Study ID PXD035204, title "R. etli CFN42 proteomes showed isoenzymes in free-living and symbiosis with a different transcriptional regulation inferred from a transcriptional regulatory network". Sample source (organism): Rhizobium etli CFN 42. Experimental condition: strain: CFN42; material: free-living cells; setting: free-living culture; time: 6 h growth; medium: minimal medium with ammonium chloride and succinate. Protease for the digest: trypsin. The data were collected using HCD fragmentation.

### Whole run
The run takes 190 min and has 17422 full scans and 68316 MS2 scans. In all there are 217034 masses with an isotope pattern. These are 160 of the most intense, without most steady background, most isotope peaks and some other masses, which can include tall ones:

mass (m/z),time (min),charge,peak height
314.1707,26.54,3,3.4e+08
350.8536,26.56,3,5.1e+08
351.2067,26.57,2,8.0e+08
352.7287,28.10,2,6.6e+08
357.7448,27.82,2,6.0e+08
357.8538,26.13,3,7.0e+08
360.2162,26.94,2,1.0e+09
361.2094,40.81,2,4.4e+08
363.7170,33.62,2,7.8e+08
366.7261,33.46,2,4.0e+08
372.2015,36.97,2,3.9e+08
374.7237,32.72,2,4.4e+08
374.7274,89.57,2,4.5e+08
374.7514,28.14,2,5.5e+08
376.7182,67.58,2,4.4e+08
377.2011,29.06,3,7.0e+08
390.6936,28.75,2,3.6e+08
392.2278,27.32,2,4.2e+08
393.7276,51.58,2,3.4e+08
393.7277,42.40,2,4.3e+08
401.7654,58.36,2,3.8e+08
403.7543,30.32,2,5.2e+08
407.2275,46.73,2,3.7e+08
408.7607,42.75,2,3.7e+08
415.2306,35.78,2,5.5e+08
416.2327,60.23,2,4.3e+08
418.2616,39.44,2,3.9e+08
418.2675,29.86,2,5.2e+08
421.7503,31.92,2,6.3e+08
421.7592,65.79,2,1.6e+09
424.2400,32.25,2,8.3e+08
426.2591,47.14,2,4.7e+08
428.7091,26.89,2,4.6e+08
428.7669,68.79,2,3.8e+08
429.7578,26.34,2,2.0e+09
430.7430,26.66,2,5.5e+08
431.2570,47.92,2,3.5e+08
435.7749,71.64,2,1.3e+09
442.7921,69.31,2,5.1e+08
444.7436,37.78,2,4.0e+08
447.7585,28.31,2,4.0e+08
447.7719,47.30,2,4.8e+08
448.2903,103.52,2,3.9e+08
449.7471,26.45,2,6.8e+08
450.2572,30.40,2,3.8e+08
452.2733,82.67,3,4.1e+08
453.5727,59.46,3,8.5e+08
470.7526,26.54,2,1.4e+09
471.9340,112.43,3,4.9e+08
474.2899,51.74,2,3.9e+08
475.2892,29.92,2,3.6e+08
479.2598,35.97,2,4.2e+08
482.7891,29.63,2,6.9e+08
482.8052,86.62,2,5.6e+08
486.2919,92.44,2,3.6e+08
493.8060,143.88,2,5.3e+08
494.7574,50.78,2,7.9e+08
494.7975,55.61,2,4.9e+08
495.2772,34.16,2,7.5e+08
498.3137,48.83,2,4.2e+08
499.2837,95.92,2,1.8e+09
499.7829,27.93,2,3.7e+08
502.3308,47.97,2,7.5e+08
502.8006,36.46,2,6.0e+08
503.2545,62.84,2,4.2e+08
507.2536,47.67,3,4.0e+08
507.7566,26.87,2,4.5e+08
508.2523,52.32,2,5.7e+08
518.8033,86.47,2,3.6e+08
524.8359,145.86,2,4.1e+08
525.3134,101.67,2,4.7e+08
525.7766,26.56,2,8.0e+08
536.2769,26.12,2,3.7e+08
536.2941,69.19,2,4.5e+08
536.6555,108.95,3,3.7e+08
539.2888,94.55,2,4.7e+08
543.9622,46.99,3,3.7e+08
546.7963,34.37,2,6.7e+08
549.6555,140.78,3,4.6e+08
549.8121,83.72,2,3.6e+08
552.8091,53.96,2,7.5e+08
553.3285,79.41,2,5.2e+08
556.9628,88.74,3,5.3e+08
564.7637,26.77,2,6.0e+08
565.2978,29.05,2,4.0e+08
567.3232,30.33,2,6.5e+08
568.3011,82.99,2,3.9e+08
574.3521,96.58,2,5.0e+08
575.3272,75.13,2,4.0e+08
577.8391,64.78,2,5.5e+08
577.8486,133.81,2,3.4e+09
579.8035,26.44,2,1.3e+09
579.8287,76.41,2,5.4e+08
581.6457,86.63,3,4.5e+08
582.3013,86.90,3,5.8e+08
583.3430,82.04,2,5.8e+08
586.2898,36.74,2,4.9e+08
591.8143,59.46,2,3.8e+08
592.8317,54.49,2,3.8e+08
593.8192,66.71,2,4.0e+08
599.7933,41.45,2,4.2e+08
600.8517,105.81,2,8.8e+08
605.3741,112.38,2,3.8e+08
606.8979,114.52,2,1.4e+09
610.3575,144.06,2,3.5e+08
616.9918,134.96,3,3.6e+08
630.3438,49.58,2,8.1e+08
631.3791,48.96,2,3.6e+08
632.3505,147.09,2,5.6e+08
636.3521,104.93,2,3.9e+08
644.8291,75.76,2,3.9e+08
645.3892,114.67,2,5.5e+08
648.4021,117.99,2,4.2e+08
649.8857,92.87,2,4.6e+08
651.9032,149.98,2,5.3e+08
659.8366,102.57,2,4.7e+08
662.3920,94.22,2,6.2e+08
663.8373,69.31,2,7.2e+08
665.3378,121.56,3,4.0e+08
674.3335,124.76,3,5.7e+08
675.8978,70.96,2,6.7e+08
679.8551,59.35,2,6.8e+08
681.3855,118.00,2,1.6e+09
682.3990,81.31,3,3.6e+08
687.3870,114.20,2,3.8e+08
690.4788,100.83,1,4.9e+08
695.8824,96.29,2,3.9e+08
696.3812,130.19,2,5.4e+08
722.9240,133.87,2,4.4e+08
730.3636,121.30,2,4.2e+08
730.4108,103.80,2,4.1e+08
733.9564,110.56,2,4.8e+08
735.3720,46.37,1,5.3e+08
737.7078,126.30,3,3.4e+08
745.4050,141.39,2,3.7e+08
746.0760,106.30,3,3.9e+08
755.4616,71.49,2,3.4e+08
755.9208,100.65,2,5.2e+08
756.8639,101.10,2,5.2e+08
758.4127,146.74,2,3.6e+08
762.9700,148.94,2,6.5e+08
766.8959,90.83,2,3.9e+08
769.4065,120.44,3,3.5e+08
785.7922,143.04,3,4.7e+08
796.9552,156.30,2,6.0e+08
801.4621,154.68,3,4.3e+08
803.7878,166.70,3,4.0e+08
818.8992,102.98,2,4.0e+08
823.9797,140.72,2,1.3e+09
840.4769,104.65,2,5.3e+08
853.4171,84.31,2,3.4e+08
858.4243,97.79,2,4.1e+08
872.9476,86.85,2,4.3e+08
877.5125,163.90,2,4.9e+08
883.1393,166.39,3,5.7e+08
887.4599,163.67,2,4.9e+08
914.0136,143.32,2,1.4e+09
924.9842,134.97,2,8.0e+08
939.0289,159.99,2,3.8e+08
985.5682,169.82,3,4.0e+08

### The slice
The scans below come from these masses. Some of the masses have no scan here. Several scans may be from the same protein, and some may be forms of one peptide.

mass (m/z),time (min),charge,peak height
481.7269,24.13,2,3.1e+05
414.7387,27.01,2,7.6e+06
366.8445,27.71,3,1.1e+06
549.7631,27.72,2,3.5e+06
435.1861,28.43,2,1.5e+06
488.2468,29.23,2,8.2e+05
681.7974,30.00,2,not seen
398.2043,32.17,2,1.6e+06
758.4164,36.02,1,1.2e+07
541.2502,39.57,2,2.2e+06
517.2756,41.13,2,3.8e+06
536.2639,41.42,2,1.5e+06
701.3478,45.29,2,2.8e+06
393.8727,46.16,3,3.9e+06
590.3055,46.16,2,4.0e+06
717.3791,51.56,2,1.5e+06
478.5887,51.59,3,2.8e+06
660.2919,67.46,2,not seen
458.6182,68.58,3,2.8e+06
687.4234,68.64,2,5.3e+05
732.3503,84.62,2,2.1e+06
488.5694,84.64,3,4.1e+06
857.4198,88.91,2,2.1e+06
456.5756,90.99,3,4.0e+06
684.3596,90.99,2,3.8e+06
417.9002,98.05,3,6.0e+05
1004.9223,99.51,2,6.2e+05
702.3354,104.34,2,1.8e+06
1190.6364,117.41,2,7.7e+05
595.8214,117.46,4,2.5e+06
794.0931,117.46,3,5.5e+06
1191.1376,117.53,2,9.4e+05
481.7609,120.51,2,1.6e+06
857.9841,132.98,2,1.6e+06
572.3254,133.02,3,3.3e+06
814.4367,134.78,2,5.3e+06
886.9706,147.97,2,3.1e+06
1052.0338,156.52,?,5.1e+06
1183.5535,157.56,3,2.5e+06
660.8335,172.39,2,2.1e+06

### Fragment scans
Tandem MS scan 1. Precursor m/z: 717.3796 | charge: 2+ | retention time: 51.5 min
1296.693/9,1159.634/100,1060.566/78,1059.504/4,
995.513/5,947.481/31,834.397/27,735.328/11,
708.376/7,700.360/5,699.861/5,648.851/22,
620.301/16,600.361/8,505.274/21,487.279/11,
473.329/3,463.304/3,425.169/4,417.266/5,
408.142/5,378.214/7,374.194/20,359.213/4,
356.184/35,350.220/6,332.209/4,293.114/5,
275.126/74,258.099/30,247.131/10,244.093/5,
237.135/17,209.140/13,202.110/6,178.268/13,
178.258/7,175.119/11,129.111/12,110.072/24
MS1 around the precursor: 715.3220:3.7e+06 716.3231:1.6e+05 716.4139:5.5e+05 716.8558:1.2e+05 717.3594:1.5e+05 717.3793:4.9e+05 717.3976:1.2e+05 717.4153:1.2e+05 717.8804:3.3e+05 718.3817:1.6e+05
Labelled peaks: 110.072 is H immonium | 175.119 is y1+ | 209.140 is int(HV-CO) | 237.135 is int(HV) | 247.131 is a2+ | 275.126 is b2+ | 350.220 is b6++ | 356.184 is b3-H2O+ | 374.194 is b3+ | 463.304 is int(HVLI) | 487.279 is b4+ | 505.274 is y5+ | 600.361 is b5+ | 620.301 is y6+ | 648.851 is y12++ | 708.376 is precursor-H2O++ | 735.328 is y7+ | 834.397 is y8+ | 947.481 is y9+ | 1060.566 is y10+ | 1159.634 is y11+ | 1296.693 is y12+
Shortlist:
1. HHVLIVDDSATAR 0.99
Protein: Two-component response regulator protein (rrpX, Q2K784)

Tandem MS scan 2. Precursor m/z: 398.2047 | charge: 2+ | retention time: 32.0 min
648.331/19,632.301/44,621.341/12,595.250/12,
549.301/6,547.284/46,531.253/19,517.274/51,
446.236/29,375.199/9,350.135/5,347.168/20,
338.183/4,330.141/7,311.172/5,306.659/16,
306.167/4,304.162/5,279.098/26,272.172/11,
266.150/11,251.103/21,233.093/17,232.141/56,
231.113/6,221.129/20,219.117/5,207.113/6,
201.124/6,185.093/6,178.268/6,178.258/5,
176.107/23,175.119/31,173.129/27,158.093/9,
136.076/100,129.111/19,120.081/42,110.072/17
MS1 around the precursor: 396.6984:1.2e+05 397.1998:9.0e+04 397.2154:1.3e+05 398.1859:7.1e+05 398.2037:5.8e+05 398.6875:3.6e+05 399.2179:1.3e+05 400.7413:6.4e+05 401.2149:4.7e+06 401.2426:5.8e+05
Labelled peaks: 120.081 is F immonium | 158.093 is y1-NH3+ | 175.119 is y1+ | 221.129 is a2+ | 231.113 is b2-H2O+ | 304.162 is y2+ | 375.199 is y3+ | 446.236 is y4+ | 547.284 is y5+ | 648.331 is y6+
Shortlist:
1. FTTAAER 0.99
Protein: DNA 3'-5' helicase (RHE_CH00026, Q2KE77)

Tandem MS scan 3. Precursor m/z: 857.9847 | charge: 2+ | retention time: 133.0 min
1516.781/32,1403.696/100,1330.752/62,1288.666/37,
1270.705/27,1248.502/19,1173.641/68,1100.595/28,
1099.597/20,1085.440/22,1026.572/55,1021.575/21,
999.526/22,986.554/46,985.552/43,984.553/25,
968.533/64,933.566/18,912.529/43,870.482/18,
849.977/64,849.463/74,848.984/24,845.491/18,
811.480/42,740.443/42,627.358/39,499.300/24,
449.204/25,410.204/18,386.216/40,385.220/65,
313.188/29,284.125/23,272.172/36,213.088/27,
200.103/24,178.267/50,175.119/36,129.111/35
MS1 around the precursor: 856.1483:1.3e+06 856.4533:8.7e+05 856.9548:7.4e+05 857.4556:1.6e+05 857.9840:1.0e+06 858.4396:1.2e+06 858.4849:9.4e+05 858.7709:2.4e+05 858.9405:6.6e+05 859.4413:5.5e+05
Labelled peaks: 175.119 is y1+ | 313.188 is int(VNV) | 385.220 is b3+ | 627.358 is y6-H2O+ | 845.491 is b7+ | 848.984 is precursor-H2O++ | 870.482 is y9+ | 1330.752 is y13+
Shortlist:
1. RLDFTVIGPAVNVASR 0.60
Protein: Adenylate cyclase protein (cyaG2, Q2K3W7), if the peptide is right

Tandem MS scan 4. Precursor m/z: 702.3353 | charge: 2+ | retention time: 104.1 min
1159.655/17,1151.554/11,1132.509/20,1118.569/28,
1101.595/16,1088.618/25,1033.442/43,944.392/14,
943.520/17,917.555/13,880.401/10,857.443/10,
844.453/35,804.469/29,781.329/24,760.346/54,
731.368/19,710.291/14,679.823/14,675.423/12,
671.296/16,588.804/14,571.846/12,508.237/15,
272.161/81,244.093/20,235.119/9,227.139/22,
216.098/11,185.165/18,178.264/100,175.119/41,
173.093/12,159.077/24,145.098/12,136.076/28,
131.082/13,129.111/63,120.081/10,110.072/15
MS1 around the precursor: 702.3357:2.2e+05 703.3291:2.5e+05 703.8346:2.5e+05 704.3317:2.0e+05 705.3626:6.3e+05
Labelled peaks: 110.072 is H immonium | 131.082 is a2+ | 136.076 is Y immonium | 159.077 is b2+ | 272.161 is b3+ | 508.237 is int(PHMAA) | 671.296 is int(PHMAAY) | 760.346 is y7+ | 1033.442 is y10+ | 1132.509 is y11+ | 1151.554 is b12+
Shortlist:
1. SALVSADPHMAAYA 0.90
Protein: RNA polymerase sigma factor (rpoH2, Q2K316)

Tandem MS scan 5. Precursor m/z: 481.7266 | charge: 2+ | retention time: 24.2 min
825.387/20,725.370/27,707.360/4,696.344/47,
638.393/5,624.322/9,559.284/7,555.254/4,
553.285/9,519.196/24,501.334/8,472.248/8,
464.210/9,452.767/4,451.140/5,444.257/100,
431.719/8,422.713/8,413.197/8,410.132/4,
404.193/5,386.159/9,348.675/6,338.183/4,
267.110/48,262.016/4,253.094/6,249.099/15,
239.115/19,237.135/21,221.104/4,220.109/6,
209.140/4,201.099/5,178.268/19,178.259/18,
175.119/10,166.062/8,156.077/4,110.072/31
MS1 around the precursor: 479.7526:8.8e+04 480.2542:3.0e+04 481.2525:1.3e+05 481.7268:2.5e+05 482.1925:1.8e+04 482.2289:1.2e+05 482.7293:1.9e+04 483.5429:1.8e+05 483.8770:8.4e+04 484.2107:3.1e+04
Labelled peaks: 110.072 is H immonium | 175.119 is y1+ | 239.115 is a2+ | 249.099 is b2-H2O+ | 253.094 is int(HD) | 267.110 is b2+ | 348.675 is y6++ | 386.159 is b3-H2O+ | 404.193 is y7-H2O++ | 413.197 is y7++ | 444.257 is y4+ | 519.196 is b4+ | 559.284 is y5+ | 696.344 is y6+ | 825.387 is y7+
Shortlist:
1. HEHDPATR 0.99
Protein: Esterase/lipase/thiestherase protein (RHE_PF00363, Q2JYT3)

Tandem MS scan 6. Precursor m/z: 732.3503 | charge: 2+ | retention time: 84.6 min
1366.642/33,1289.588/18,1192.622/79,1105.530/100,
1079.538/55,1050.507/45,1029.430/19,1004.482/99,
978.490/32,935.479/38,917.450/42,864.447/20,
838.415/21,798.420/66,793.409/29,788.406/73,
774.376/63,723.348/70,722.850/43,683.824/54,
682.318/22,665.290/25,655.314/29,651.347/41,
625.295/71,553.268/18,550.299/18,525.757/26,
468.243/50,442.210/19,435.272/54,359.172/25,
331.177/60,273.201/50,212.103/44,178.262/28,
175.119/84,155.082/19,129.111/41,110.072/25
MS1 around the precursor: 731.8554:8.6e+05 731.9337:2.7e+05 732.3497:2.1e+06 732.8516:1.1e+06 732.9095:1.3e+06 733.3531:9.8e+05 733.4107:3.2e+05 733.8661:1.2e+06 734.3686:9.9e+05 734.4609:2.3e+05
Labelled peaks: 110.072 is H immonium | 155.082 is b2+ | 175.119 is y1+ | 212.103 is b3+ | 331.177 is a4+ | 359.172 is b4+ | 435.272 is y3+ | 442.210 is b5-H2O+ | 550.299 is y4+ | 553.268 is y9++ | 651.347 is y5+ | 655.314 is y11++ | 683.824 is y12++ | 723.348 is precursor-H2O++ | 788.406 is y6+ | 917.450 is y7+ | 1004.482 is y8+ | 1029.430 is b10+ | 1105.530 is y9+ | 1289.588 is b12+ | 1366.642 is y12+
Shortlist:
1. PGGFTSEHTDFLR 0.99
Protein: Adenylate cyclase protein (cyaG2, Q2K3W7)

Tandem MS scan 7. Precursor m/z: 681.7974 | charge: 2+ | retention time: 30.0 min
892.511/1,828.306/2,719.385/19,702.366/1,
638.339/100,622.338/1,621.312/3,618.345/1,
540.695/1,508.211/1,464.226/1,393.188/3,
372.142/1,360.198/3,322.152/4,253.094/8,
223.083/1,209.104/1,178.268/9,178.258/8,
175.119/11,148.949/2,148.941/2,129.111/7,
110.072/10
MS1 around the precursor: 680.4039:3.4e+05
Labelled peaks: no assignments
Shortlist: no reliable match

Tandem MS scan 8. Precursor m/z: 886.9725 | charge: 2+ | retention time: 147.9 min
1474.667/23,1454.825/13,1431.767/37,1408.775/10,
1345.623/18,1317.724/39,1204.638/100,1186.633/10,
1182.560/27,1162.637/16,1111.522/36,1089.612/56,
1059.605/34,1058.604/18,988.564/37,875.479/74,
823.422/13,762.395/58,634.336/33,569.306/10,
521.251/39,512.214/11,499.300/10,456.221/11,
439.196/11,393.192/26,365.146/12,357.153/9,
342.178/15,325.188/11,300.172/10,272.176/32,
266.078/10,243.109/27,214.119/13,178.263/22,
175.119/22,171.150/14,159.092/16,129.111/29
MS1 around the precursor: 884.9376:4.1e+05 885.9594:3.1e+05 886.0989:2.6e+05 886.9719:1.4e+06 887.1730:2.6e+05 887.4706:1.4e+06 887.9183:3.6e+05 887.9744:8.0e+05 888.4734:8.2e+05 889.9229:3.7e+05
Labelled peaks: 175.119 is y1+ | 214.119 is b2+ | 243.109 is int(NQ) | 342.178 is b3+ | 357.153 is int(NQN) | 393.192 is y3+ | 439.196 is b4-NH3+ | 456.221 is b4+ | 521.251 is y4+ | 569.306 is b5+ | 634.336 is y5+ | 762.395 is y6+ | 875.479 is y7+ | 988.564 is y8+ | 1089.612 is y9+ | 1186.633 is y10-H2O+ | 1204.638 is y10+ | 1317.724 is y11+ | 1431.767 is y12+
Shortlist:
1. VNQNLDTLLQIQSMR 0.99
Protein: Two-component response regulator protein (rrpX, Q2K784)
Likely also present: WIEYAGGYTDMLAQR [z=2] - 300.172 is b2+ | 1111.522 is y10+ | 1182.560 is y11+ | 1345.623 is y12+ | 1474.667 is y13+

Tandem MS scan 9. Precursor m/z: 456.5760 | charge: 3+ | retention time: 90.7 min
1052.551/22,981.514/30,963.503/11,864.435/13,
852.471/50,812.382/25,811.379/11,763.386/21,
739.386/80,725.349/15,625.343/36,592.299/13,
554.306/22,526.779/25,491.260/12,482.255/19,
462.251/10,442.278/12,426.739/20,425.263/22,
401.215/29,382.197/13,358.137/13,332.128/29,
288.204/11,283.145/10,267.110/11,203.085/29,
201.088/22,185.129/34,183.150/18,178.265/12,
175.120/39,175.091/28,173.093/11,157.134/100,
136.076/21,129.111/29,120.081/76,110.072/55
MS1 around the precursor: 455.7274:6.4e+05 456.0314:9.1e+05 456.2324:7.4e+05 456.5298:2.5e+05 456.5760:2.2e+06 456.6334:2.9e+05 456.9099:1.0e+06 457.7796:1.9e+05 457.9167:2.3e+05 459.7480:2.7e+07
Labelled peaks: 110.072 is H immonium | 157.134 is a2+ | 173.093 is int(AE-CO) | 175.091 is int(MA-CO) | 175.120 is y1+ | 185.129 is b2+ | 201.088 is int(AE) | 203.085 is int(MA) | 267.110 is int(EH) | 288.204 is y2+ | 332.128 is int(MAE) | 425.263 is y3+ | 426.739 is y7++ | 482.255 is y8-H2O++ | 491.260 is y8++ | 526.779 is y9++ | 554.306 is y4+ | 592.299 is y10++ | 625.343 is y5+ | 739.386 is y6+ | 852.471 is y7+ | 963.503 is y8-H2O+ | 981.514 is y8+ | 1052.551 is y9+
Shortlist:
1. ALMAELNAEHLR 0.99
Protein: Adenylate cyclase protein (cyaG2, Q2K3W7)

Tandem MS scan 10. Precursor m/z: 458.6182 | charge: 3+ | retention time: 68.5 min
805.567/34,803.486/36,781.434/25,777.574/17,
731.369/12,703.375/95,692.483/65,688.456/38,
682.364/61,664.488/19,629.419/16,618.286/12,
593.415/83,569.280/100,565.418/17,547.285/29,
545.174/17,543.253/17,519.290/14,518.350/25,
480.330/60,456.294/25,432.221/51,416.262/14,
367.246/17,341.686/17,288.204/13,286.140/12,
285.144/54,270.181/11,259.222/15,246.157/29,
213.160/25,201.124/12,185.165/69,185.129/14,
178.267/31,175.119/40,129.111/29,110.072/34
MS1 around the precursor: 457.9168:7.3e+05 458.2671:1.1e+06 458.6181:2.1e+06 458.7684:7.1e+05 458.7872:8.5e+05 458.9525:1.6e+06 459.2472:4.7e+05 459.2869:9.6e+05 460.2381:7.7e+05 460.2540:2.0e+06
Labelled peaks: 110.072 is H immonium | 175.119 is y1+ | 185.165 is int(IV-CO) | 213.160 is int(IV) | 285.144 is y4++ | 288.204 is b5-H2O++ | 341.686 is y5++ | 367.246 is b3+ | 432.221 is y3+ | 480.330 is b4+ | 565.418 is a5+ | 569.280 is y4+ | 593.415 is b5+ | 664.488 is a6+ | 682.364 is y5+ | 692.483 is b6+ | 777.574 is a7+ | 781.434 is y6+ | 805.567 is b7+
Shortlist:
1. RPILIVLHQER 0.99
Protein: GMP synthase-glutamine amidotransferase protein (guaA2, Q2K3D1)

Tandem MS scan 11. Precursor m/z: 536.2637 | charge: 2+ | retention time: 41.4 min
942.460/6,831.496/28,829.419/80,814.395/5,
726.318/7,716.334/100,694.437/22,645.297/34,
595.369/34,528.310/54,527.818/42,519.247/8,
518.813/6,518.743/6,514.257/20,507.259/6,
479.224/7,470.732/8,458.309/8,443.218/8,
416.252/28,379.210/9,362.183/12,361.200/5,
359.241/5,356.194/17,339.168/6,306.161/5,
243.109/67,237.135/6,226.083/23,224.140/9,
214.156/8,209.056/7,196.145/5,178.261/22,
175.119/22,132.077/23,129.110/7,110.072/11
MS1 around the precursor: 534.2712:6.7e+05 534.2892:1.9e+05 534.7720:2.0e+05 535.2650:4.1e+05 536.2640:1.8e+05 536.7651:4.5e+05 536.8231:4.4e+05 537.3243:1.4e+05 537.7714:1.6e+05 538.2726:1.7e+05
Labelled peaks: 110.072 is H immonium | 175.119 is y1+ | 226.083 is b2-NH3+ | 243.109 is b2+ | 306.161 is y2+ | 339.168 is b3-NH3+ | 356.194 is b3+ | 443.218 is y3+ | 470.732 is y8-NH3++ | 514.257 is y4+ | 645.297 is y5+ | 716.334 is y6+ | 829.419 is y7+
Shortlist:
1. NQIAMAHMR 0.99
Protein: RNA polymerase sigma factor (rpoH2, Q2K316)
Likely also present: QLHVHVIAR [z=2] - 359.241 is y3+ | 379.210 is b3+ | 458.309 is y4+ | 595.369 is y5+ | 694.437 is y6+ | 831.496 is y7+

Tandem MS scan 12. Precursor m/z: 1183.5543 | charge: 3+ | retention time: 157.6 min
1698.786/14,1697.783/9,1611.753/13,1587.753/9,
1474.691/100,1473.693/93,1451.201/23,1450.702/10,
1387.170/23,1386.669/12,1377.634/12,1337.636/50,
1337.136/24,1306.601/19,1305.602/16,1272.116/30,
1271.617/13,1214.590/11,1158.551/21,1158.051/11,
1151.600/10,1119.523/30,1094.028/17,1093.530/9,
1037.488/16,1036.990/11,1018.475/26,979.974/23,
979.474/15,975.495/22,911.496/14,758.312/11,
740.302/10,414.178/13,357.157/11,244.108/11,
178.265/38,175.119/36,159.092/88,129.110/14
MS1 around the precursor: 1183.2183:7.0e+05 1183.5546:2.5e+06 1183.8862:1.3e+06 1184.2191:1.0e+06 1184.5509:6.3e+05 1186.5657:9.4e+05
Labelled peaks: no assignments
Shortlist: none found

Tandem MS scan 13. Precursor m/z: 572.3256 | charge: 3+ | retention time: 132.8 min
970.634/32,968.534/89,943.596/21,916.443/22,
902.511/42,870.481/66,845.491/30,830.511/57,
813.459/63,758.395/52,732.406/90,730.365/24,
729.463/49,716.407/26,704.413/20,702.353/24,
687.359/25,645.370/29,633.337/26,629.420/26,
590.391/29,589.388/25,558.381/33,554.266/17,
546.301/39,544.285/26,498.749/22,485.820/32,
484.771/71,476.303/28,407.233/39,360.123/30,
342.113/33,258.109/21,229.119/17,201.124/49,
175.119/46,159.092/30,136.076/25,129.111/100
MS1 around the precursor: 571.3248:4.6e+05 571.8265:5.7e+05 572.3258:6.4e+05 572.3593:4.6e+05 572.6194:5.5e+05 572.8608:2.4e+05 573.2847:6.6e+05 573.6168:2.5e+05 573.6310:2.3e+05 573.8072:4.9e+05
Labelled peaks: 175.119 is y1+ | 407.233 is y8++ | 546.301 is y5+ | 633.337 is b5+ | 645.370 is y6+ | 704.413 is a6+ | 716.407 is y7+ | 732.406 is b6+ | 813.459 is y8+ | 845.491 is b7+ | 870.481 is y9+ | 902.511 is b8+
Shortlist:
1. RLDFTVIGPAVNVASR 0.99
Protein: Adenylate cyclase protein (cyaG2, Q2K3W7)

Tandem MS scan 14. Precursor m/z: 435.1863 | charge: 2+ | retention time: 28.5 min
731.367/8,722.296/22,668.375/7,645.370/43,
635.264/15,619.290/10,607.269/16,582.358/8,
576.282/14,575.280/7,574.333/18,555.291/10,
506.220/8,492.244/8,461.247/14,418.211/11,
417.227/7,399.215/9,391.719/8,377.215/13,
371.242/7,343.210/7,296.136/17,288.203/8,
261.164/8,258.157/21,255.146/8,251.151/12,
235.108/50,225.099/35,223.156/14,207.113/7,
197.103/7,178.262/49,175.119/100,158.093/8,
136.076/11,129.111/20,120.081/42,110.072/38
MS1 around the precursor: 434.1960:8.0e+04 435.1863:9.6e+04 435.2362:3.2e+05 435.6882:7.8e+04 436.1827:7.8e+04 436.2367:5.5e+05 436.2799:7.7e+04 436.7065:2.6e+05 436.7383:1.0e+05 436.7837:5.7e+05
Labelled peaks: 120.081 is F immonium | 158.093 is y1-NH3+ | 175.119 is y1+ | 207.113 is a2+ | 235.108 is b2+ | 506.220 is y4+ | 635.264 is y5+ | 722.296 is y6+
Shortlist:
1. FSEESDR 0.95
Protein: DNA 3'-5' helicase (RHE_CH00026, Q2KE77)
Likely also present: SHAIGSAAR [z=2] - 225.099 is b2+ | 296.136 is b3+ | 461.247 is y5+ | 574.333 is y6+ | 645.370 is y7+

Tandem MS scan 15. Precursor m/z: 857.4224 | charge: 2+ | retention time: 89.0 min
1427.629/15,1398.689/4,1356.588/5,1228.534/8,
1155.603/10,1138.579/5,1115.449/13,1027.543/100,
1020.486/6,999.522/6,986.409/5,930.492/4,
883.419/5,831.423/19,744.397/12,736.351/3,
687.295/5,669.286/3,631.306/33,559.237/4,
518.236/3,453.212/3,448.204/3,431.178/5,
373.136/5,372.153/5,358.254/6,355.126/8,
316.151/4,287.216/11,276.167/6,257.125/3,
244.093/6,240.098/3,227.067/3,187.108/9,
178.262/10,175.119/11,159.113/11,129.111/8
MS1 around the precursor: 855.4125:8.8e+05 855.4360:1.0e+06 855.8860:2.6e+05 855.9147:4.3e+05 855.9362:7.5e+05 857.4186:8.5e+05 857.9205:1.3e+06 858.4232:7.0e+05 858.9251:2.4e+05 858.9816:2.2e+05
Labelled peaks: 159.113 is a2+ | 175.119 is y1+ | 187.108 is b2+ | 244.093 is int(DQ) | 257.125 is int(QQ) | 276.167 is y2+ | 316.151 is b3+ | 355.126 is int(EDQ-H2O) | 372.153 is int(DQQ) | 373.136 is int(EDQ) | 431.178 is b4+ | 559.237 is b5+ | 631.306 is y5+ | 669.286 is b6-H2O+ | 687.295 is b6+ | 744.397 is y6+ | 831.423 is y7+ | 883.419 is b8+ | 930.492 is y8+ | 1027.543 is y9+ | 1138.579 is y10-NH3+ | 1155.603 is y10+ | 1398.689 is y12+
Shortlist:
1. SVEDQQPVSLPEETR 0.99
Protein: Thioesterase protein (RHE_CH00918, Q2KBQ7)

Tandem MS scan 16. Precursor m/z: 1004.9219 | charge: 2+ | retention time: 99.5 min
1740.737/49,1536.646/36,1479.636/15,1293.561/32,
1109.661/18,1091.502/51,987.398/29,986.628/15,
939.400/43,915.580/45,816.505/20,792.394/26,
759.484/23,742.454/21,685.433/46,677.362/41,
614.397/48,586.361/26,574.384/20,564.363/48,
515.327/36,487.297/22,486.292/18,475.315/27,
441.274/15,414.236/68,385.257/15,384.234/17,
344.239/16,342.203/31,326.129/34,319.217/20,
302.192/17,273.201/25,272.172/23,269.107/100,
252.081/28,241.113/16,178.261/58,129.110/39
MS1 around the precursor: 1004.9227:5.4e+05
Labelled peaks: 241.113 is a2+ | 269.107 is b2+ | 272.172 is y2+ | 326.129 is b3+ | 385.257 is y3+ | 677.362 is y5+ | 792.394 is y6+ | 939.400 is y17++ | 1091.502 is y9+ | 1293.561 is y11+ | 1479.636 is y13+ | 1536.646 is y14+ | 1740.737 is y16+
Shortlist:
1. MHGFGGESDSPDDYELPR 0.99
Protein: Hypothetical conserved protein (RHE_CH01636, Q2K9Q1)

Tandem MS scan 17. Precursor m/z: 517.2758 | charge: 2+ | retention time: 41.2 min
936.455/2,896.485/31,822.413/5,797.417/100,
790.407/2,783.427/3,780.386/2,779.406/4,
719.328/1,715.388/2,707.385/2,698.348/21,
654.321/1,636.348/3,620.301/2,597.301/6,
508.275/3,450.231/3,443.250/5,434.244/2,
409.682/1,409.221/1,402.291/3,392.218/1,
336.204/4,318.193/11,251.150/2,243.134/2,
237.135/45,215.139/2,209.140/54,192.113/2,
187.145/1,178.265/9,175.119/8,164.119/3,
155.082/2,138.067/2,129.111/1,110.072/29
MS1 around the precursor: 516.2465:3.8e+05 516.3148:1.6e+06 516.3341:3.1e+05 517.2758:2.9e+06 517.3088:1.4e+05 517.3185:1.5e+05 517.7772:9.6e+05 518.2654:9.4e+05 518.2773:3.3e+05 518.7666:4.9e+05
Labelled peaks: 110.072 is H immonium | 175.119 is y1+ | 209.140 is a2+ | 237.135 is b2+ | 318.193 is b3-H2O+ | 336.204 is b3+ | 450.231 is y4+ | 508.275 is precursor-H2O++ | 597.301 is y5+ | 698.348 is y6+ | 779.406 is y7-H2O+ | 780.386 is y7-NH3+ | 797.417 is y7+ | 896.485 is y8+
Shortlist:
1. HVVTFSTSR 0.99
Protein: Adenylate cyclase protein (cyaG2, Q2K3W7)

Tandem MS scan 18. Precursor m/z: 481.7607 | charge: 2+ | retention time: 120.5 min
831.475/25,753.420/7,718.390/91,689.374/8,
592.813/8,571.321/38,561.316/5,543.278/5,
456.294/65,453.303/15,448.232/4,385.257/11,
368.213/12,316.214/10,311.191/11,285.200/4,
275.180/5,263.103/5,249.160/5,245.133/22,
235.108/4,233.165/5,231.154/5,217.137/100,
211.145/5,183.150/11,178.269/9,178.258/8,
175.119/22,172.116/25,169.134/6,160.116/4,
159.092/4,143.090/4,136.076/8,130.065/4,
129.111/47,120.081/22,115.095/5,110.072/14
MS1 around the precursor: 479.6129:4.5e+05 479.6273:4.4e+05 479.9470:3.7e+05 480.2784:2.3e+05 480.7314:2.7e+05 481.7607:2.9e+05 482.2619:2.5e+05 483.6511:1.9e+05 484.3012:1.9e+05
Labelled peaks: 120.081 is F immonium | 175.119 is y1+ | 183.150 is int(PL-CO) | 211.145 is int(PL) | 217.137 is a2+ | 235.108 is int(FD-CO) | 245.133 is b2+ | 263.103 is int(FD) | 385.257 is y3+ | 456.294 is y4+ | 571.321 is y5+ | 718.390 is y6+ | 831.475 is y7+
Shortlist:
1. MLFDAPLR 0.99
Protein: GMP synthase-glutamine amidotransferase protein (guaA2, Q2K3D1)

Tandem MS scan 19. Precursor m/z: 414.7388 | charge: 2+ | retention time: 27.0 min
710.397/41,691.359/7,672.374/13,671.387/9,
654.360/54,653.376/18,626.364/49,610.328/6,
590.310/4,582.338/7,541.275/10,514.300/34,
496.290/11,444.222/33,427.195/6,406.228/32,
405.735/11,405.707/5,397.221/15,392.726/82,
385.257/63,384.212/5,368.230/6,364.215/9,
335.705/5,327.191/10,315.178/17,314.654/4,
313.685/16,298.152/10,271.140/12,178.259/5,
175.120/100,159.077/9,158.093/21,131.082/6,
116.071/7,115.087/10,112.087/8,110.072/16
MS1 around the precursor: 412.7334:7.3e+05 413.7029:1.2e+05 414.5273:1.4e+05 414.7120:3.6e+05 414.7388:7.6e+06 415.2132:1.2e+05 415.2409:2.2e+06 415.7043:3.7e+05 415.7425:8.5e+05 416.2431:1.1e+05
Labelled peaks: 112.087 is R-NH3 immonium | 131.082 is a2+ | 158.093 is y1-NH3+ | 159.077 is b2+ | 175.120 is y1+ | 271.140 is b5++ | 298.152 is b3-NH3+ | 315.178 is b3+ | 327.191 is y5-NH3++ | 335.705 is y5++ | 364.215 is y6++ | 368.230 is y3-NH3+ | 385.257 is y3+ | 405.735 is precursor-H2O++ | 406.228 is precursor-NH3++ | 427.195 is b4-NH3+ | 444.222 is b4+ | 496.290 is y4-H2O+ | 514.300 is y4+ | 541.275 is b5+ | 626.364 is a6+ | 653.376 is y5-NH3+ | 654.360 is b6+ | 710.397 is y6-NH3+
Shortlist:
1. TGREPLR 0.99
Protein: Adenylate cyclase protein (cyaG2, Q2K3W7)

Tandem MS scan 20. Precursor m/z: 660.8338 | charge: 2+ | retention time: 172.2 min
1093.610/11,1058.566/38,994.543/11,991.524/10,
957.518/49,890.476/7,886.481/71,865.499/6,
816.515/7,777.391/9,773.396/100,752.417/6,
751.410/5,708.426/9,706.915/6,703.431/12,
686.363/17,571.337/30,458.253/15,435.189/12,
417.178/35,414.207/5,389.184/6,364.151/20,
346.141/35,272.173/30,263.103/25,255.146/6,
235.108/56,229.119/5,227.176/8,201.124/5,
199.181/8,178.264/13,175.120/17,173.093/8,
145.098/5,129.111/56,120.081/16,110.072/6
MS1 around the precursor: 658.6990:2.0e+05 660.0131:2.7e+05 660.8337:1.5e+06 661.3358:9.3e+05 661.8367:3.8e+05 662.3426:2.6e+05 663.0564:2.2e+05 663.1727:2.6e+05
Labelled peaks: 120.081 is F immonium | 145.098 is int(TA-CO) | 173.093 is int(TA) | 175.120 is y1+ | 201.124 is int(IS) | 229.119 is int(DL) | 235.108 is a2+ | 255.146 is y2-NH3+ | 263.103 is b2+ | 272.173 is y2+ | 346.141 is b3-H2O+ | 364.151 is b3+ | 417.178 is b4-H2O+ | 435.189 is b4+ | 458.253 is y3+ | 571.337 is y4+ | 686.363 is y5+ | 773.396 is y6+ | 886.481 is y7+ | 957.518 is y8+ | 1058.566 is y9+
Shortlist:
1. DFTAISDLWPR 0.99
Protein: Adenylate cyclase protein (cyaG2, Q2K3W7)

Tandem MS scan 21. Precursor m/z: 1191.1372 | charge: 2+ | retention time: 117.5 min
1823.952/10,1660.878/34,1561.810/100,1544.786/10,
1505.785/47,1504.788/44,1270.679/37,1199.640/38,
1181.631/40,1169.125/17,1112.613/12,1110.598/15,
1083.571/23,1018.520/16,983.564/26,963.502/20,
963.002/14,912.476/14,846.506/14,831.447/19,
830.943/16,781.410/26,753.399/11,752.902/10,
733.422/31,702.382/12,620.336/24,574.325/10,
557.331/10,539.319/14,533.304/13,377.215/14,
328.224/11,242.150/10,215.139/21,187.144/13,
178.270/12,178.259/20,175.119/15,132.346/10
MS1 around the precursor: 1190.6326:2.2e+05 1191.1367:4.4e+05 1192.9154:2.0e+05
Labelled peaks: 175.119 is y1+ | 187.144 is a2+ | 215.139 is b2+ | 242.150 is int(LQ) | 328.224 is b3+ | 377.215 is y3+ | 533.304 is y5+ | 539.319 is b5-H2O+ | 557.331 is b5+ | 620.336 is y6+ | 702.382 is b6-H2O+ | 733.422 is y7+ | 752.902 is y14++ | 753.399 is y14++ 13C | 781.410 is y15++ | 830.943 is y16++ | 831.447 is y16++ 13C | 846.506 is y8+ | 912.476 is y17++ | 963.002 is y18++ | 963.502 is y18++ 13C | 983.564 is y9+ | 1018.520 is y19-NH3++ | 1083.571 is y20++ | 1110.598 is b10+ | 1112.613 is y10+ | 1181.631 is b11+ | 1199.640 is y11+ | 1270.679 is y12+ | 1504.788 is y14+ | 1505.785 is y14+ 13C | 1544.786 is y15-NH3+ | 1561.810 is y15+ | 1660.878 is y16+ | 1823.952 is y17+
Shortlist:
1. TLLQTYVGPHASEHILSGVTTR with an M+1 precursor 0.99
Protein: Adenylate cyclase protein (cyaG2, Q2K3W7)

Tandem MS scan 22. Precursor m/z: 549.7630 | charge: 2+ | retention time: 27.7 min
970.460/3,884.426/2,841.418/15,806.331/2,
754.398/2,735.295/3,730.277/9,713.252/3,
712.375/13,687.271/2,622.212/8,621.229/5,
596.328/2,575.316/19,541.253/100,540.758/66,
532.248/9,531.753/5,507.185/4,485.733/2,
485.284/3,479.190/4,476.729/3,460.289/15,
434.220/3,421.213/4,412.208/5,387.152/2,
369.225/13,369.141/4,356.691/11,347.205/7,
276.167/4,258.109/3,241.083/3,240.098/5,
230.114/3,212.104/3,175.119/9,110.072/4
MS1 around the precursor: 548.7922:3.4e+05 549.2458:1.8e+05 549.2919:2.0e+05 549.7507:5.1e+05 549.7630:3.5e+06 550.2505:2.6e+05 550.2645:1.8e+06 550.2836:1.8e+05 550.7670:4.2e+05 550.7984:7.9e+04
Labelled peaks: 110.072 is H immonium | 175.119 is y1+ | 230.114 is a2+ | 240.098 is b2-H2O+ | 241.083 is b2-NH3+ | 258.109 is b2+ | 276.167 is y2+ | 347.205 is y3+ | 356.691 is y6++ | 369.141 is b3-H2O+ | 387.152 is b3+ | 412.208 is y7-H2O++ | 421.213 is y7++ | 460.289 is y4+ | 476.729 is y8-H2O++ | 485.733 is y8++ | 507.185 is b4-NH3+ | 540.758 is precursor-H2O++ | 541.253 is precursor-NH3++ | 575.316 is y5+ | 621.229 is b5-H2O+ | 622.212 is b5-NH3+ | 712.375 is y6+ | 735.295 is b6-NH3+ | 806.331 is b7-NH3+ | 841.418 is y7+ | 970.460 is y8+
Shortlist:
1. QEEHDLATR 0.99
Protein: RNA polymerase sigma factor (rpoH2, Q2K316)

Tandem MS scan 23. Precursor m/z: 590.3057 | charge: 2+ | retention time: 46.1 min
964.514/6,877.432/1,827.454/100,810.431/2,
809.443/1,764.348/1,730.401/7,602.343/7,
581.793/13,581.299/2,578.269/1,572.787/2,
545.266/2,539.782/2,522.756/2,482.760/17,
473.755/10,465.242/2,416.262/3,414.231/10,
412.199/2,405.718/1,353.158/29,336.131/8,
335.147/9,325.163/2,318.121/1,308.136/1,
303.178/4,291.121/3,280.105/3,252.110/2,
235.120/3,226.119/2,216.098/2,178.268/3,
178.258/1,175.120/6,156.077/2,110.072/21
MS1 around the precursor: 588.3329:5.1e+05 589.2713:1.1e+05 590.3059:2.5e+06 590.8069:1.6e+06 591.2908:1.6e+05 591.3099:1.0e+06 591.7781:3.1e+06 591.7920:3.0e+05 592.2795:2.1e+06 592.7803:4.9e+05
Labelled peaks: 110.072 is H immonium | 175.120 is y1+ | 216.098 is b2+ | 226.119 is int(PQ) | 235.120 is int(HP) | 252.110 is int(NH) | 303.178 is y3+ | 325.163 is a3+ | 335.147 is b3-H2O+ | 336.131 is b3-NH3+ | 353.158 is b3+ | 405.718 is y7-NH3++ | 412.199 is int(PQW) | 414.231 is y7++ | 416.262 is y4+ | 482.760 is y8++ | 539.782 is y9++ | 578.269 is b5+ | 581.299 is precursor-H2O++ | 581.793 is precursor-NH3++ | 602.343 is y5+ | 730.401 is y6+ | 764.348 is b6+ | 810.431 is y7-NH3+ | 827.454 is y7+ | 877.432 is b7+ | 964.514 is y8+
Shortlist:
1. TNHPQWIGAR 0.99
Protein: Adenylate cyclase protein (cyaG2, Q2K3W7)

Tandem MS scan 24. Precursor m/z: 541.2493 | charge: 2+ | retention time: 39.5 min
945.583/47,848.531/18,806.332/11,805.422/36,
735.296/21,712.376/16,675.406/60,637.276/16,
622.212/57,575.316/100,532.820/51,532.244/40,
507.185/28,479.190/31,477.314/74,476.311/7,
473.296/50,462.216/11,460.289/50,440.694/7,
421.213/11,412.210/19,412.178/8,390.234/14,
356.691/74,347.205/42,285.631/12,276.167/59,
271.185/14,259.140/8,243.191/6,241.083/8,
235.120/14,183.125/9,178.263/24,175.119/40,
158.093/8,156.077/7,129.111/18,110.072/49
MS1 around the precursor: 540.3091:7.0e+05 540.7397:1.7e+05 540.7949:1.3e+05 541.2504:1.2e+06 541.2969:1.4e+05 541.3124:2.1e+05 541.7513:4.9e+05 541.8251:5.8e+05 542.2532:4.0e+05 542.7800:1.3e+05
Against scan 22, this peptide measures about 17.03 Da lighter. Shared peaks include that scan's y1+, y2+, y3+, y4+, y5+, y6+, y6++ and y7++. Moved by the same mass: that scan's b2+ to 241.083.
Labelled peaks: 110.072 is H immonium | 158.093 is y1-NH3+ | 175.119 is y1+ | 241.083 is b2+ | 259.140 is y2-NH3+ | 276.167 is y2+ | 347.205 is y3+ | 356.691 is y6++ | 412.210 is y7-H2O++ | 421.213 is y7++ | 460.289 is y4+ | 479.190 is a4+ | 507.185 is b4+ | 532.244 is precursor-H2O++ | 575.316 is y5+ | 622.212 is b5+ | 712.376 is y6+ | 735.296 is b6+ | 806.332 is b7+
Shortlist:
1. [Gln->pyro-Glu]-QEEHDLATR 0.99
Protein: RNA polymerase sigma factor (rpoH2, Q2K316)

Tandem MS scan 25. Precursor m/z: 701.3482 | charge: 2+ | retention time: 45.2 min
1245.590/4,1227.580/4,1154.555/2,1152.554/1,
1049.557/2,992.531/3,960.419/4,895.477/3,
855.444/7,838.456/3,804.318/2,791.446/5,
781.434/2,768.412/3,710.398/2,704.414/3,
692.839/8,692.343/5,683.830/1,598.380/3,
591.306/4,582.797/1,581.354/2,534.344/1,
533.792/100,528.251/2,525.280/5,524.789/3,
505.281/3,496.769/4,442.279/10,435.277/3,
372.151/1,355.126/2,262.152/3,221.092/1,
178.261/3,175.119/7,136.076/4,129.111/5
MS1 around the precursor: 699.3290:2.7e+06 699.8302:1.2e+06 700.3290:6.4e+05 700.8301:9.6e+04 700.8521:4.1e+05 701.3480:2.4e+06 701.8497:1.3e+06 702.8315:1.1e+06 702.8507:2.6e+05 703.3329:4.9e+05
Labelled peaks: 136.076 is Y immonium | 175.119 is y1+ | 221.092 is b2+ | 442.279 is y4+ | 496.769 is y10-NH3++ | 505.281 is y10++ | 524.789 is y11-H2O++ | 525.280 is y11-NH3++ | 533.792 is y11++ | 581.354 is y5-NH3+ | 582.797 is y12-NH3++ | 591.306 is y12++ | 598.380 is y5+ | 692.343 is precursor-H2O++ | 692.839 is precursor-NH3++ | 710.398 is y6-NH3+ | 781.434 is y7-NH3+ | 804.318 is b9+ | 838.456 is y8-NH3+ | 895.477 is y9-NH3+ | 960.419 is b10+ | 992.531 is y10-NH3+ | 1049.557 is y11-NH3+ | 1152.554 is b12-H2O+ | 1227.580 is b13+
Shortlist:
1. YGDGPGGAERPLGR 0.90
Protein: Hypothetical conserved protein (RHE_CH01636, Q2K9Q1)

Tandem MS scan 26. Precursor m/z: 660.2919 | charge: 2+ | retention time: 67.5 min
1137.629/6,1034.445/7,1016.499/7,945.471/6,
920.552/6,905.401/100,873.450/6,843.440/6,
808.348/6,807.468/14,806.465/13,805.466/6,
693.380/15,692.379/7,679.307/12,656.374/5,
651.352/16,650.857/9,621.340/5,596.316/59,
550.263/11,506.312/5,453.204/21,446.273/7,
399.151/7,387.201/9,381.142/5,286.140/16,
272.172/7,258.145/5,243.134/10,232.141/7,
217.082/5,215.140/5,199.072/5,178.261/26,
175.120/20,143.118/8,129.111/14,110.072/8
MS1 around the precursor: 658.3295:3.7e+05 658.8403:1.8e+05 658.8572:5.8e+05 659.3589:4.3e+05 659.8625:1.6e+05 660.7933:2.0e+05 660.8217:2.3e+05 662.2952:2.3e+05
Labelled peaks: 175.120 is y1+ | 215.140 is int(LE-CO) | 243.134 is int(LE) | 258.145 is a3+ | 286.140 is b3+ | 387.201 is y3+ | 453.204 is y7++ | 550.263 is y4+ | 679.307 is y5+ | 808.348 is y6+ | 905.401 is y7+ | 1034.445 is y8+
Shortlist:
1. GDLEPEEYPDR 0.99
Protein: Uncharacterized protein (RHE_CH01971, Q2K8T0)

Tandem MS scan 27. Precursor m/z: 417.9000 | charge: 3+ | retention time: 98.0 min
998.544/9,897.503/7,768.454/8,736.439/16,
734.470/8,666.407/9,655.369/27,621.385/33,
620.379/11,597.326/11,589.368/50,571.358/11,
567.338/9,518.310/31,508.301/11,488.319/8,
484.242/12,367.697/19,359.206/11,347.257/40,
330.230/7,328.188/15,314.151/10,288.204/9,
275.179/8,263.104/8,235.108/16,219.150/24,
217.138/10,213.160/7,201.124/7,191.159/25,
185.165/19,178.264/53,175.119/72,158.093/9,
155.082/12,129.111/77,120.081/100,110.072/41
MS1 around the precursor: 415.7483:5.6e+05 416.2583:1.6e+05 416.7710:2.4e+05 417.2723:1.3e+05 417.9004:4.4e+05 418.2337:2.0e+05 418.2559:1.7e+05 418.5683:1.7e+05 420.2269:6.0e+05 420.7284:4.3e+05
Labelled peaks: 110.072 is H immonium | 120.081 is F immonium | 155.082 is b2+ | 158.093 is y1-NH3+ | 175.119 is y1+ | 201.124 is int(VT) | 328.188 is y5++ | 367.697 is b7++ | 484.242 is b5+ | 518.310 is y4+ | 597.326 is b6+ | 655.369 is y5+ | 768.454 is y6+ | 897.503 is y7+ | 998.544 is y8+
Shortlist:
1. PGVTEIHVPFR 0.99
Protein: Thioesterase protein (RHE_CH00918, Q2KBQ7)

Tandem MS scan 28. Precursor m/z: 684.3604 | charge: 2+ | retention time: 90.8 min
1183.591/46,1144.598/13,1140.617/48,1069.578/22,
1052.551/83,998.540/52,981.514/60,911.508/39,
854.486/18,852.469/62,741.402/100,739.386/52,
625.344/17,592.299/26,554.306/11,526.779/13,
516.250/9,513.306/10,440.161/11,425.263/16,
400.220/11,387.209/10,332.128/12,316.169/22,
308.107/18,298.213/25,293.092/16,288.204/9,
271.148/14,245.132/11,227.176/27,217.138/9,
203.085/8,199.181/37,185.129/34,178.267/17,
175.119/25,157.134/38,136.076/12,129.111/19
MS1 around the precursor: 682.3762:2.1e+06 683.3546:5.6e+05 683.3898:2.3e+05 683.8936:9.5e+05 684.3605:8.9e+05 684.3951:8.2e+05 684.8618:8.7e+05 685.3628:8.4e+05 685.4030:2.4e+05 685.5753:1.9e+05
Same neutral mass as scan 9, in a different charge state and at about the same time. The peaks in common include that scan's y4+, y5+, y6+, y7+, y8+, y9+, y9++ and y10++.
Labelled peaks: 157.134 is a2+ | 175.119 is y1+ | 185.129 is b2+ | 203.085 is int(MA) | 217.138 is int(LM-CO) | 245.132 is int(LM) | 288.204 is y2+ | 316.169 is b3+ | 332.128 is int(MAE) | 387.209 is b4+ | 425.263 is y3+ | 516.250 is b5+ | 526.779 is y9++ | 554.306 is y4+ | 592.299 is y10++ | 625.344 is y5+ | 739.386 is y6+ | 852.469 is y7+ | 981.514 is y8+ | 1052.551 is y9+ | 1183.591 is y10+
Shortlist:
1. ALMAELNAEHLR 0.99
Protein: Adenylate cyclase protein (cyaG2, Q2K3W7)
Likely also present: LIAASGIGPGNAVAR [z=2] - 227.176 is b2+ | 298.213 is b3+ | 513.306 is b6+ | 741.402 is y8+ | 854.486 is y9+ | 911.508 is y10+ | 998.540 is y11+ | 1069.578 is y12+ | 1140.617 is y13+

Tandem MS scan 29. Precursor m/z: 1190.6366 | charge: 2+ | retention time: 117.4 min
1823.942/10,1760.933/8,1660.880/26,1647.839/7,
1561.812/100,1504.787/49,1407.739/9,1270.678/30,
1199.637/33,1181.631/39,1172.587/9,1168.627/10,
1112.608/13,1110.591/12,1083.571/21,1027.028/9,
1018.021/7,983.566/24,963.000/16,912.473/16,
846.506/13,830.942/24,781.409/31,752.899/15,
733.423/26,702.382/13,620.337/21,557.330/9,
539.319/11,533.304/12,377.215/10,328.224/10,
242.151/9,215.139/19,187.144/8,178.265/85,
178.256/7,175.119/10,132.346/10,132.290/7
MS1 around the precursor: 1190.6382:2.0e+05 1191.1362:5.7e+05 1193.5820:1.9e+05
Labelled peaks: 175.119 is y1+ | 187.144 is a2+ | 215.139 is b2+ | 242.151 is int(LQ) | 328.224 is b3+ | 377.215 is y3+ | 533.304 is y5+ | 539.319 is b5-H2O+ | 557.330 is b5+ | 620.337 is y6+ | 702.382 is b6-H2O+ | 733.423 is y7+ | 752.899 is y14++ | 781.409 is y15++ | 830.942 is y16++ | 846.506 is y8+ | 912.473 is y17++ | 963.000 is y18++ | 983.566 is y9+ | 1018.021 is y19-H2O++ | 1027.028 is y19++ | 1083.571 is y20++ | 1110.591 is b10+ | 1112.608 is y10+ | 1181.631 is b11+ | 1199.637 is y11+ | 1270.678 is y12+ | 1407.739 is y13+ | 1504.787 is y14+ | 1561.812 is y15+ | 1647.839 is b15+ | 1660.880 is y16+ | 1760.933 is b16+ | 1823.942 is y17+
Shortlist:
1. TLLQTYVGPHASEHILSGVTTR 0.99
Protein: Adenylate cyclase protein (cyaG2, Q2K3W7)

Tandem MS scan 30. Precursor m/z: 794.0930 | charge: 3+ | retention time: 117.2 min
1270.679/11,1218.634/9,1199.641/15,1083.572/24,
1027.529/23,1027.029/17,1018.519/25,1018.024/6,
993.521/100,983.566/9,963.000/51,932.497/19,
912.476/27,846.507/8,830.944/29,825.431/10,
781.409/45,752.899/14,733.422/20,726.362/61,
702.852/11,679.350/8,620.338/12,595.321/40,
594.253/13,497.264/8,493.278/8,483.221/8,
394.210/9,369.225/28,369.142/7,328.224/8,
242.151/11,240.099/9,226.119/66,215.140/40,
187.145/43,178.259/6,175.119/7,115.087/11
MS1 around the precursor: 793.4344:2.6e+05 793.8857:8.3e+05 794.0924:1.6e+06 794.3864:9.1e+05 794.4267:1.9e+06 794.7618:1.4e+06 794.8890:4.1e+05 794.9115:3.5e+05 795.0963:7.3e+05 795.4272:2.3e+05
The same neutral mass as scan 29, at another charge and at about the same time. The peaks in common include that scan's y12+, y14++, y15++, y16++, y17++, y18++, y19++ and y20++.
Labelled peaks: 175.119 is y1+ | 187.145 is a2+ | 215.140 is b2+ | 242.151 is int(LQ) | 328.224 is b3+ | 493.278 is int(EHIL) | 620.338 is y6+ | 733.422 is y7+ | 752.899 is y14++ | 781.409 is y15++ | 830.944 is y16++ | 846.507 is y8+ | 912.476 is y17++ | 963.000 is y18++ | 983.566 is y9+ | 993.521 is b19-H2O++ | 1018.024 is y19-H2O++ | 1018.519 is y19-NH3++ | 1027.029 is y19++ | 1027.529 is y19++ 13C | 1083.572 is y20++ | 1199.641 is y11+ | 1270.679 is y12+
Shortlist:
1. TLLQTYVGPHASEHILSGVTTR 0.99
Protein: Adenylate cyclase protein (cyaG2, Q2K3W7)

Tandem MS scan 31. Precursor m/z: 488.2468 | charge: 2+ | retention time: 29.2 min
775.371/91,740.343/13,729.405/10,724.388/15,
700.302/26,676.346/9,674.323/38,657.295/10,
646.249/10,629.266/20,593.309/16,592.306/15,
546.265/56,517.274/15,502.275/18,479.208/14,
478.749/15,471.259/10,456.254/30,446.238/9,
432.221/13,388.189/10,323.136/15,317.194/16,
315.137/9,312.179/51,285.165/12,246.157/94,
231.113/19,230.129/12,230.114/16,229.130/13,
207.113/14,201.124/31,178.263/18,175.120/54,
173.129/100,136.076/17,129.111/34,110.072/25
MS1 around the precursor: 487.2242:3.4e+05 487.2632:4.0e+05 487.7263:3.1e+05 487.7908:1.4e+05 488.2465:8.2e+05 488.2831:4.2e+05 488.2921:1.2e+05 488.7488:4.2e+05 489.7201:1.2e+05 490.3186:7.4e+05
Labelled peaks: 173.129 is a2+ | 175.120 is y1+ | 201.124 is b2+ | 229.130 is y2-NH3+ | 230.114 is int(TQ) | 246.157 is y2+ | 317.194 is y3+ | 388.189 is y7++ | 432.221 is y4+ | 546.265 is y5+ | 657.295 is y6-NH3+ | 674.323 is y6+ | 775.371 is y7+
Shortlist:
1. SLTQNDAAR 0.99
Protein: DNA 3'-5' helicase (RHE_CH00026, Q2KE77)

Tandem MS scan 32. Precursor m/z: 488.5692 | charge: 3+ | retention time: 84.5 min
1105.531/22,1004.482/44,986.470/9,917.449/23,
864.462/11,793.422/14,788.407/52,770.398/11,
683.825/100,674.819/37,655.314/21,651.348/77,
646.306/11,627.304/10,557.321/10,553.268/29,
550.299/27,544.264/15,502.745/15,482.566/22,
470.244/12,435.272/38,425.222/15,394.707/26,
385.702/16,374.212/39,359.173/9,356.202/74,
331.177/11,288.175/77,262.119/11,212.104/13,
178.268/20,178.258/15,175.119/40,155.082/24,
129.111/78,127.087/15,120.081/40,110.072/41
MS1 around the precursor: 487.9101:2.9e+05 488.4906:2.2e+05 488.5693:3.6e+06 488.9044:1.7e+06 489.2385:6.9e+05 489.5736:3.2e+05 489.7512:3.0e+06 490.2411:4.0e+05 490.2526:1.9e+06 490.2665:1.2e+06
Same neutral mass as scan 6, in a different charge state and at about the same time. Recurring here: scan 6's y5+, y6+, y7+, y8+, y9+, y9++, y11++ and y12++.
Labelled peaks: 110.072 is H immonium | 120.081 is F immonium | 127.087 is a2+ | 155.082 is b2+ | 175.119 is y1+ | 212.104 is b3+ | 262.119 is int(GGF) | 331.177 is a4+ | 359.173 is b4+ | 385.702 is y6-H2O++ | 394.707 is y6++ | 435.272 is y3+ | 482.566 is precursor-H2O+++ | 502.745 is y8++ | 544.264 is y9-H2O++ | 550.299 is y4+ | 553.268 is y9++ | 646.306 is y11-H2O++ | 651.348 is y5+ | 655.314 is y11++ | 674.819 is y12-H2O++ | 683.825 is y12++ | 770.398 is y6-H2O+ | 788.407 is y6+ | 917.449 is y7+ | 986.470 is y8-H2O+ | 1004.482 is y8+ | 1105.531 is y9+
Shortlist:
1. PGGFTSEHTDFLR 0.99
Protein: Adenylate cyclase protein (cyaG2, Q2K3W7)

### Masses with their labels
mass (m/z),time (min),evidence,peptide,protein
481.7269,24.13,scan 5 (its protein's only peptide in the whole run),HEHDPATR,Esterase/lipase/thiestherase protein (Q2JYT3) (rests on one peptide)
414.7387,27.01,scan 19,TGREPLR,cyaG2
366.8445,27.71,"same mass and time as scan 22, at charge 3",QEEHDLATR,rpoH2
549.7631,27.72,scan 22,QEEHDLATR,rpoH2
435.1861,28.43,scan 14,FSEESDR,DNA 3'-5' helicase (Q2KE77)
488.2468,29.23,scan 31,SLTQNDAAR,DNA 3'-5' helicase (Q2KE77)
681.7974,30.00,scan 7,unlabelled,-
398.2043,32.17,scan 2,FTTAAER,DNA 3'-5' helicase (Q2KE77)
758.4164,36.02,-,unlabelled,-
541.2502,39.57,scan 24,[Gln->pyro-Glu]-QEEHDLATR,rpoH2
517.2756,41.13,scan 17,HVVTFSTSR,cyaG2
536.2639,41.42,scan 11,NQIAMAHMR,rpoH2
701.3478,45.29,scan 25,YGDGPGGAERPLGR,Hypothetical conserved protein (Q2K9Q1)
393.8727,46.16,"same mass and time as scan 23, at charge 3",TNHPQWIGAR,cyaG2
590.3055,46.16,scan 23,TNHPQWIGAR,cyaG2
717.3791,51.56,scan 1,HHVLIVDDSATAR,rrpX
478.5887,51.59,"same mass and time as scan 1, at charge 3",HHVLIVDDSATAR,rrpX
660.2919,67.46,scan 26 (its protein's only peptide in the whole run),GDLEPEEYPDR,Uncharacterized protein (Q2K8T0) (rests on one peptide)
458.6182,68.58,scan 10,RPILIVLHQER,guaA2
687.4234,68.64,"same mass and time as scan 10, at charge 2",RPILIVLHQER,guaA2
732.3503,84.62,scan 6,PGGFTSEHTDFLR,cyaG2
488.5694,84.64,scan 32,PGGFTSEHTDFLR,cyaG2
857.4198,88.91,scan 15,SVEDQQPVSLPEETR,Thioesterase protein (Q2KBQ7)
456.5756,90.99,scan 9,ALMAELNAEHLR,cyaG2
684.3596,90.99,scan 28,ALMAELNAEHLR,cyaG2
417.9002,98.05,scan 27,PGVTEIHVPFR,Thioesterase protein (Q2KBQ7)
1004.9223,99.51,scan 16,MHGFGGESDSPDDYELPR,Hypothetical conserved protein (Q2K9Q1)
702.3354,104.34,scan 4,SALVSADPHMAAYA,rpoH2
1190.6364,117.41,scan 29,TLLQTYVGPHASEHILSGVTTR,cyaG2
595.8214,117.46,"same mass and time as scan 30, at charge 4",TLLQTYVGPHASEHILSGVTTR,cyaG2
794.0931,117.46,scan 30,TLLQTYVGPHASEHILSGVTTR,cyaG2
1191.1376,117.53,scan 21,TLLQTYVGPHASEHILSGVTTR with an M+1 precursor,cyaG2
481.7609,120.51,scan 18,MLFDAPLR,guaA2
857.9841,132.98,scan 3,RLDFTVIGPAVNVASR (uncertain),"cyaG2, if the peptide is right"
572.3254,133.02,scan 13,RLDFTVIGPAVNVASR,cyaG2
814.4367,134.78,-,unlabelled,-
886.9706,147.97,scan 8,VNQNLDTLLQIQSMR,rrpX
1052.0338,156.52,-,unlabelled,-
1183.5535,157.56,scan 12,unlabelled,-
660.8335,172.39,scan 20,DFTAISDLWPR,cyaG2

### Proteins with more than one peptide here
- Scans 1 and 8: 2 peptides of Two-component response regulator protein (rrpX, Q2K784). These scans cover residues 128-140 and 242-256 of its 262 residues.
- Scans 2, 14 and 31: 3 peptides of DNA 3'-5' helicase (RHE_CH00026, Q2KE77). These scans cover residues 221-227, 473-479 and 859-867 of its 1183 residues.
- Scans 4, 11, 22 and 24: 3 peptides of RNA polymerase sigma factor (rpoH2, Q2K316). These scans cover residues 23-31, 42-50 and 274-287 of its 287 residues.
- Scans 6, 9, 13, 17, 19, 20, 21, 23, 28, 29, 30 and 32: 8 peptides of Adenylate cyclase protein (cyaG2, Q2K3W7). These scans cover residues 67-76, 156-177, 198-219, 236-246, 303-321 and 341-356 of its 407 residues. Scan 3 may belong here too.
- Scans 10 and 18: 2 peptides of GMP synthase-glutamine amidotransferase protein (guaA2, Q2K3D1). These scans cover residues 12-22 and 217-224 of its 250 residues.
- Scans 15 and 27: 2 peptides of Thioesterase protein (RHE_CH00918, Q2KBQ7). These scans cover residues 7-17 and 111-125 of its 133 residues.
- Scans 16 and 25: 2 peptides of Hypothetical conserved protein (RHE_CH01636, Q2K9Q1). These scans cover residues 11-24 and 131-148 of its 151 residues.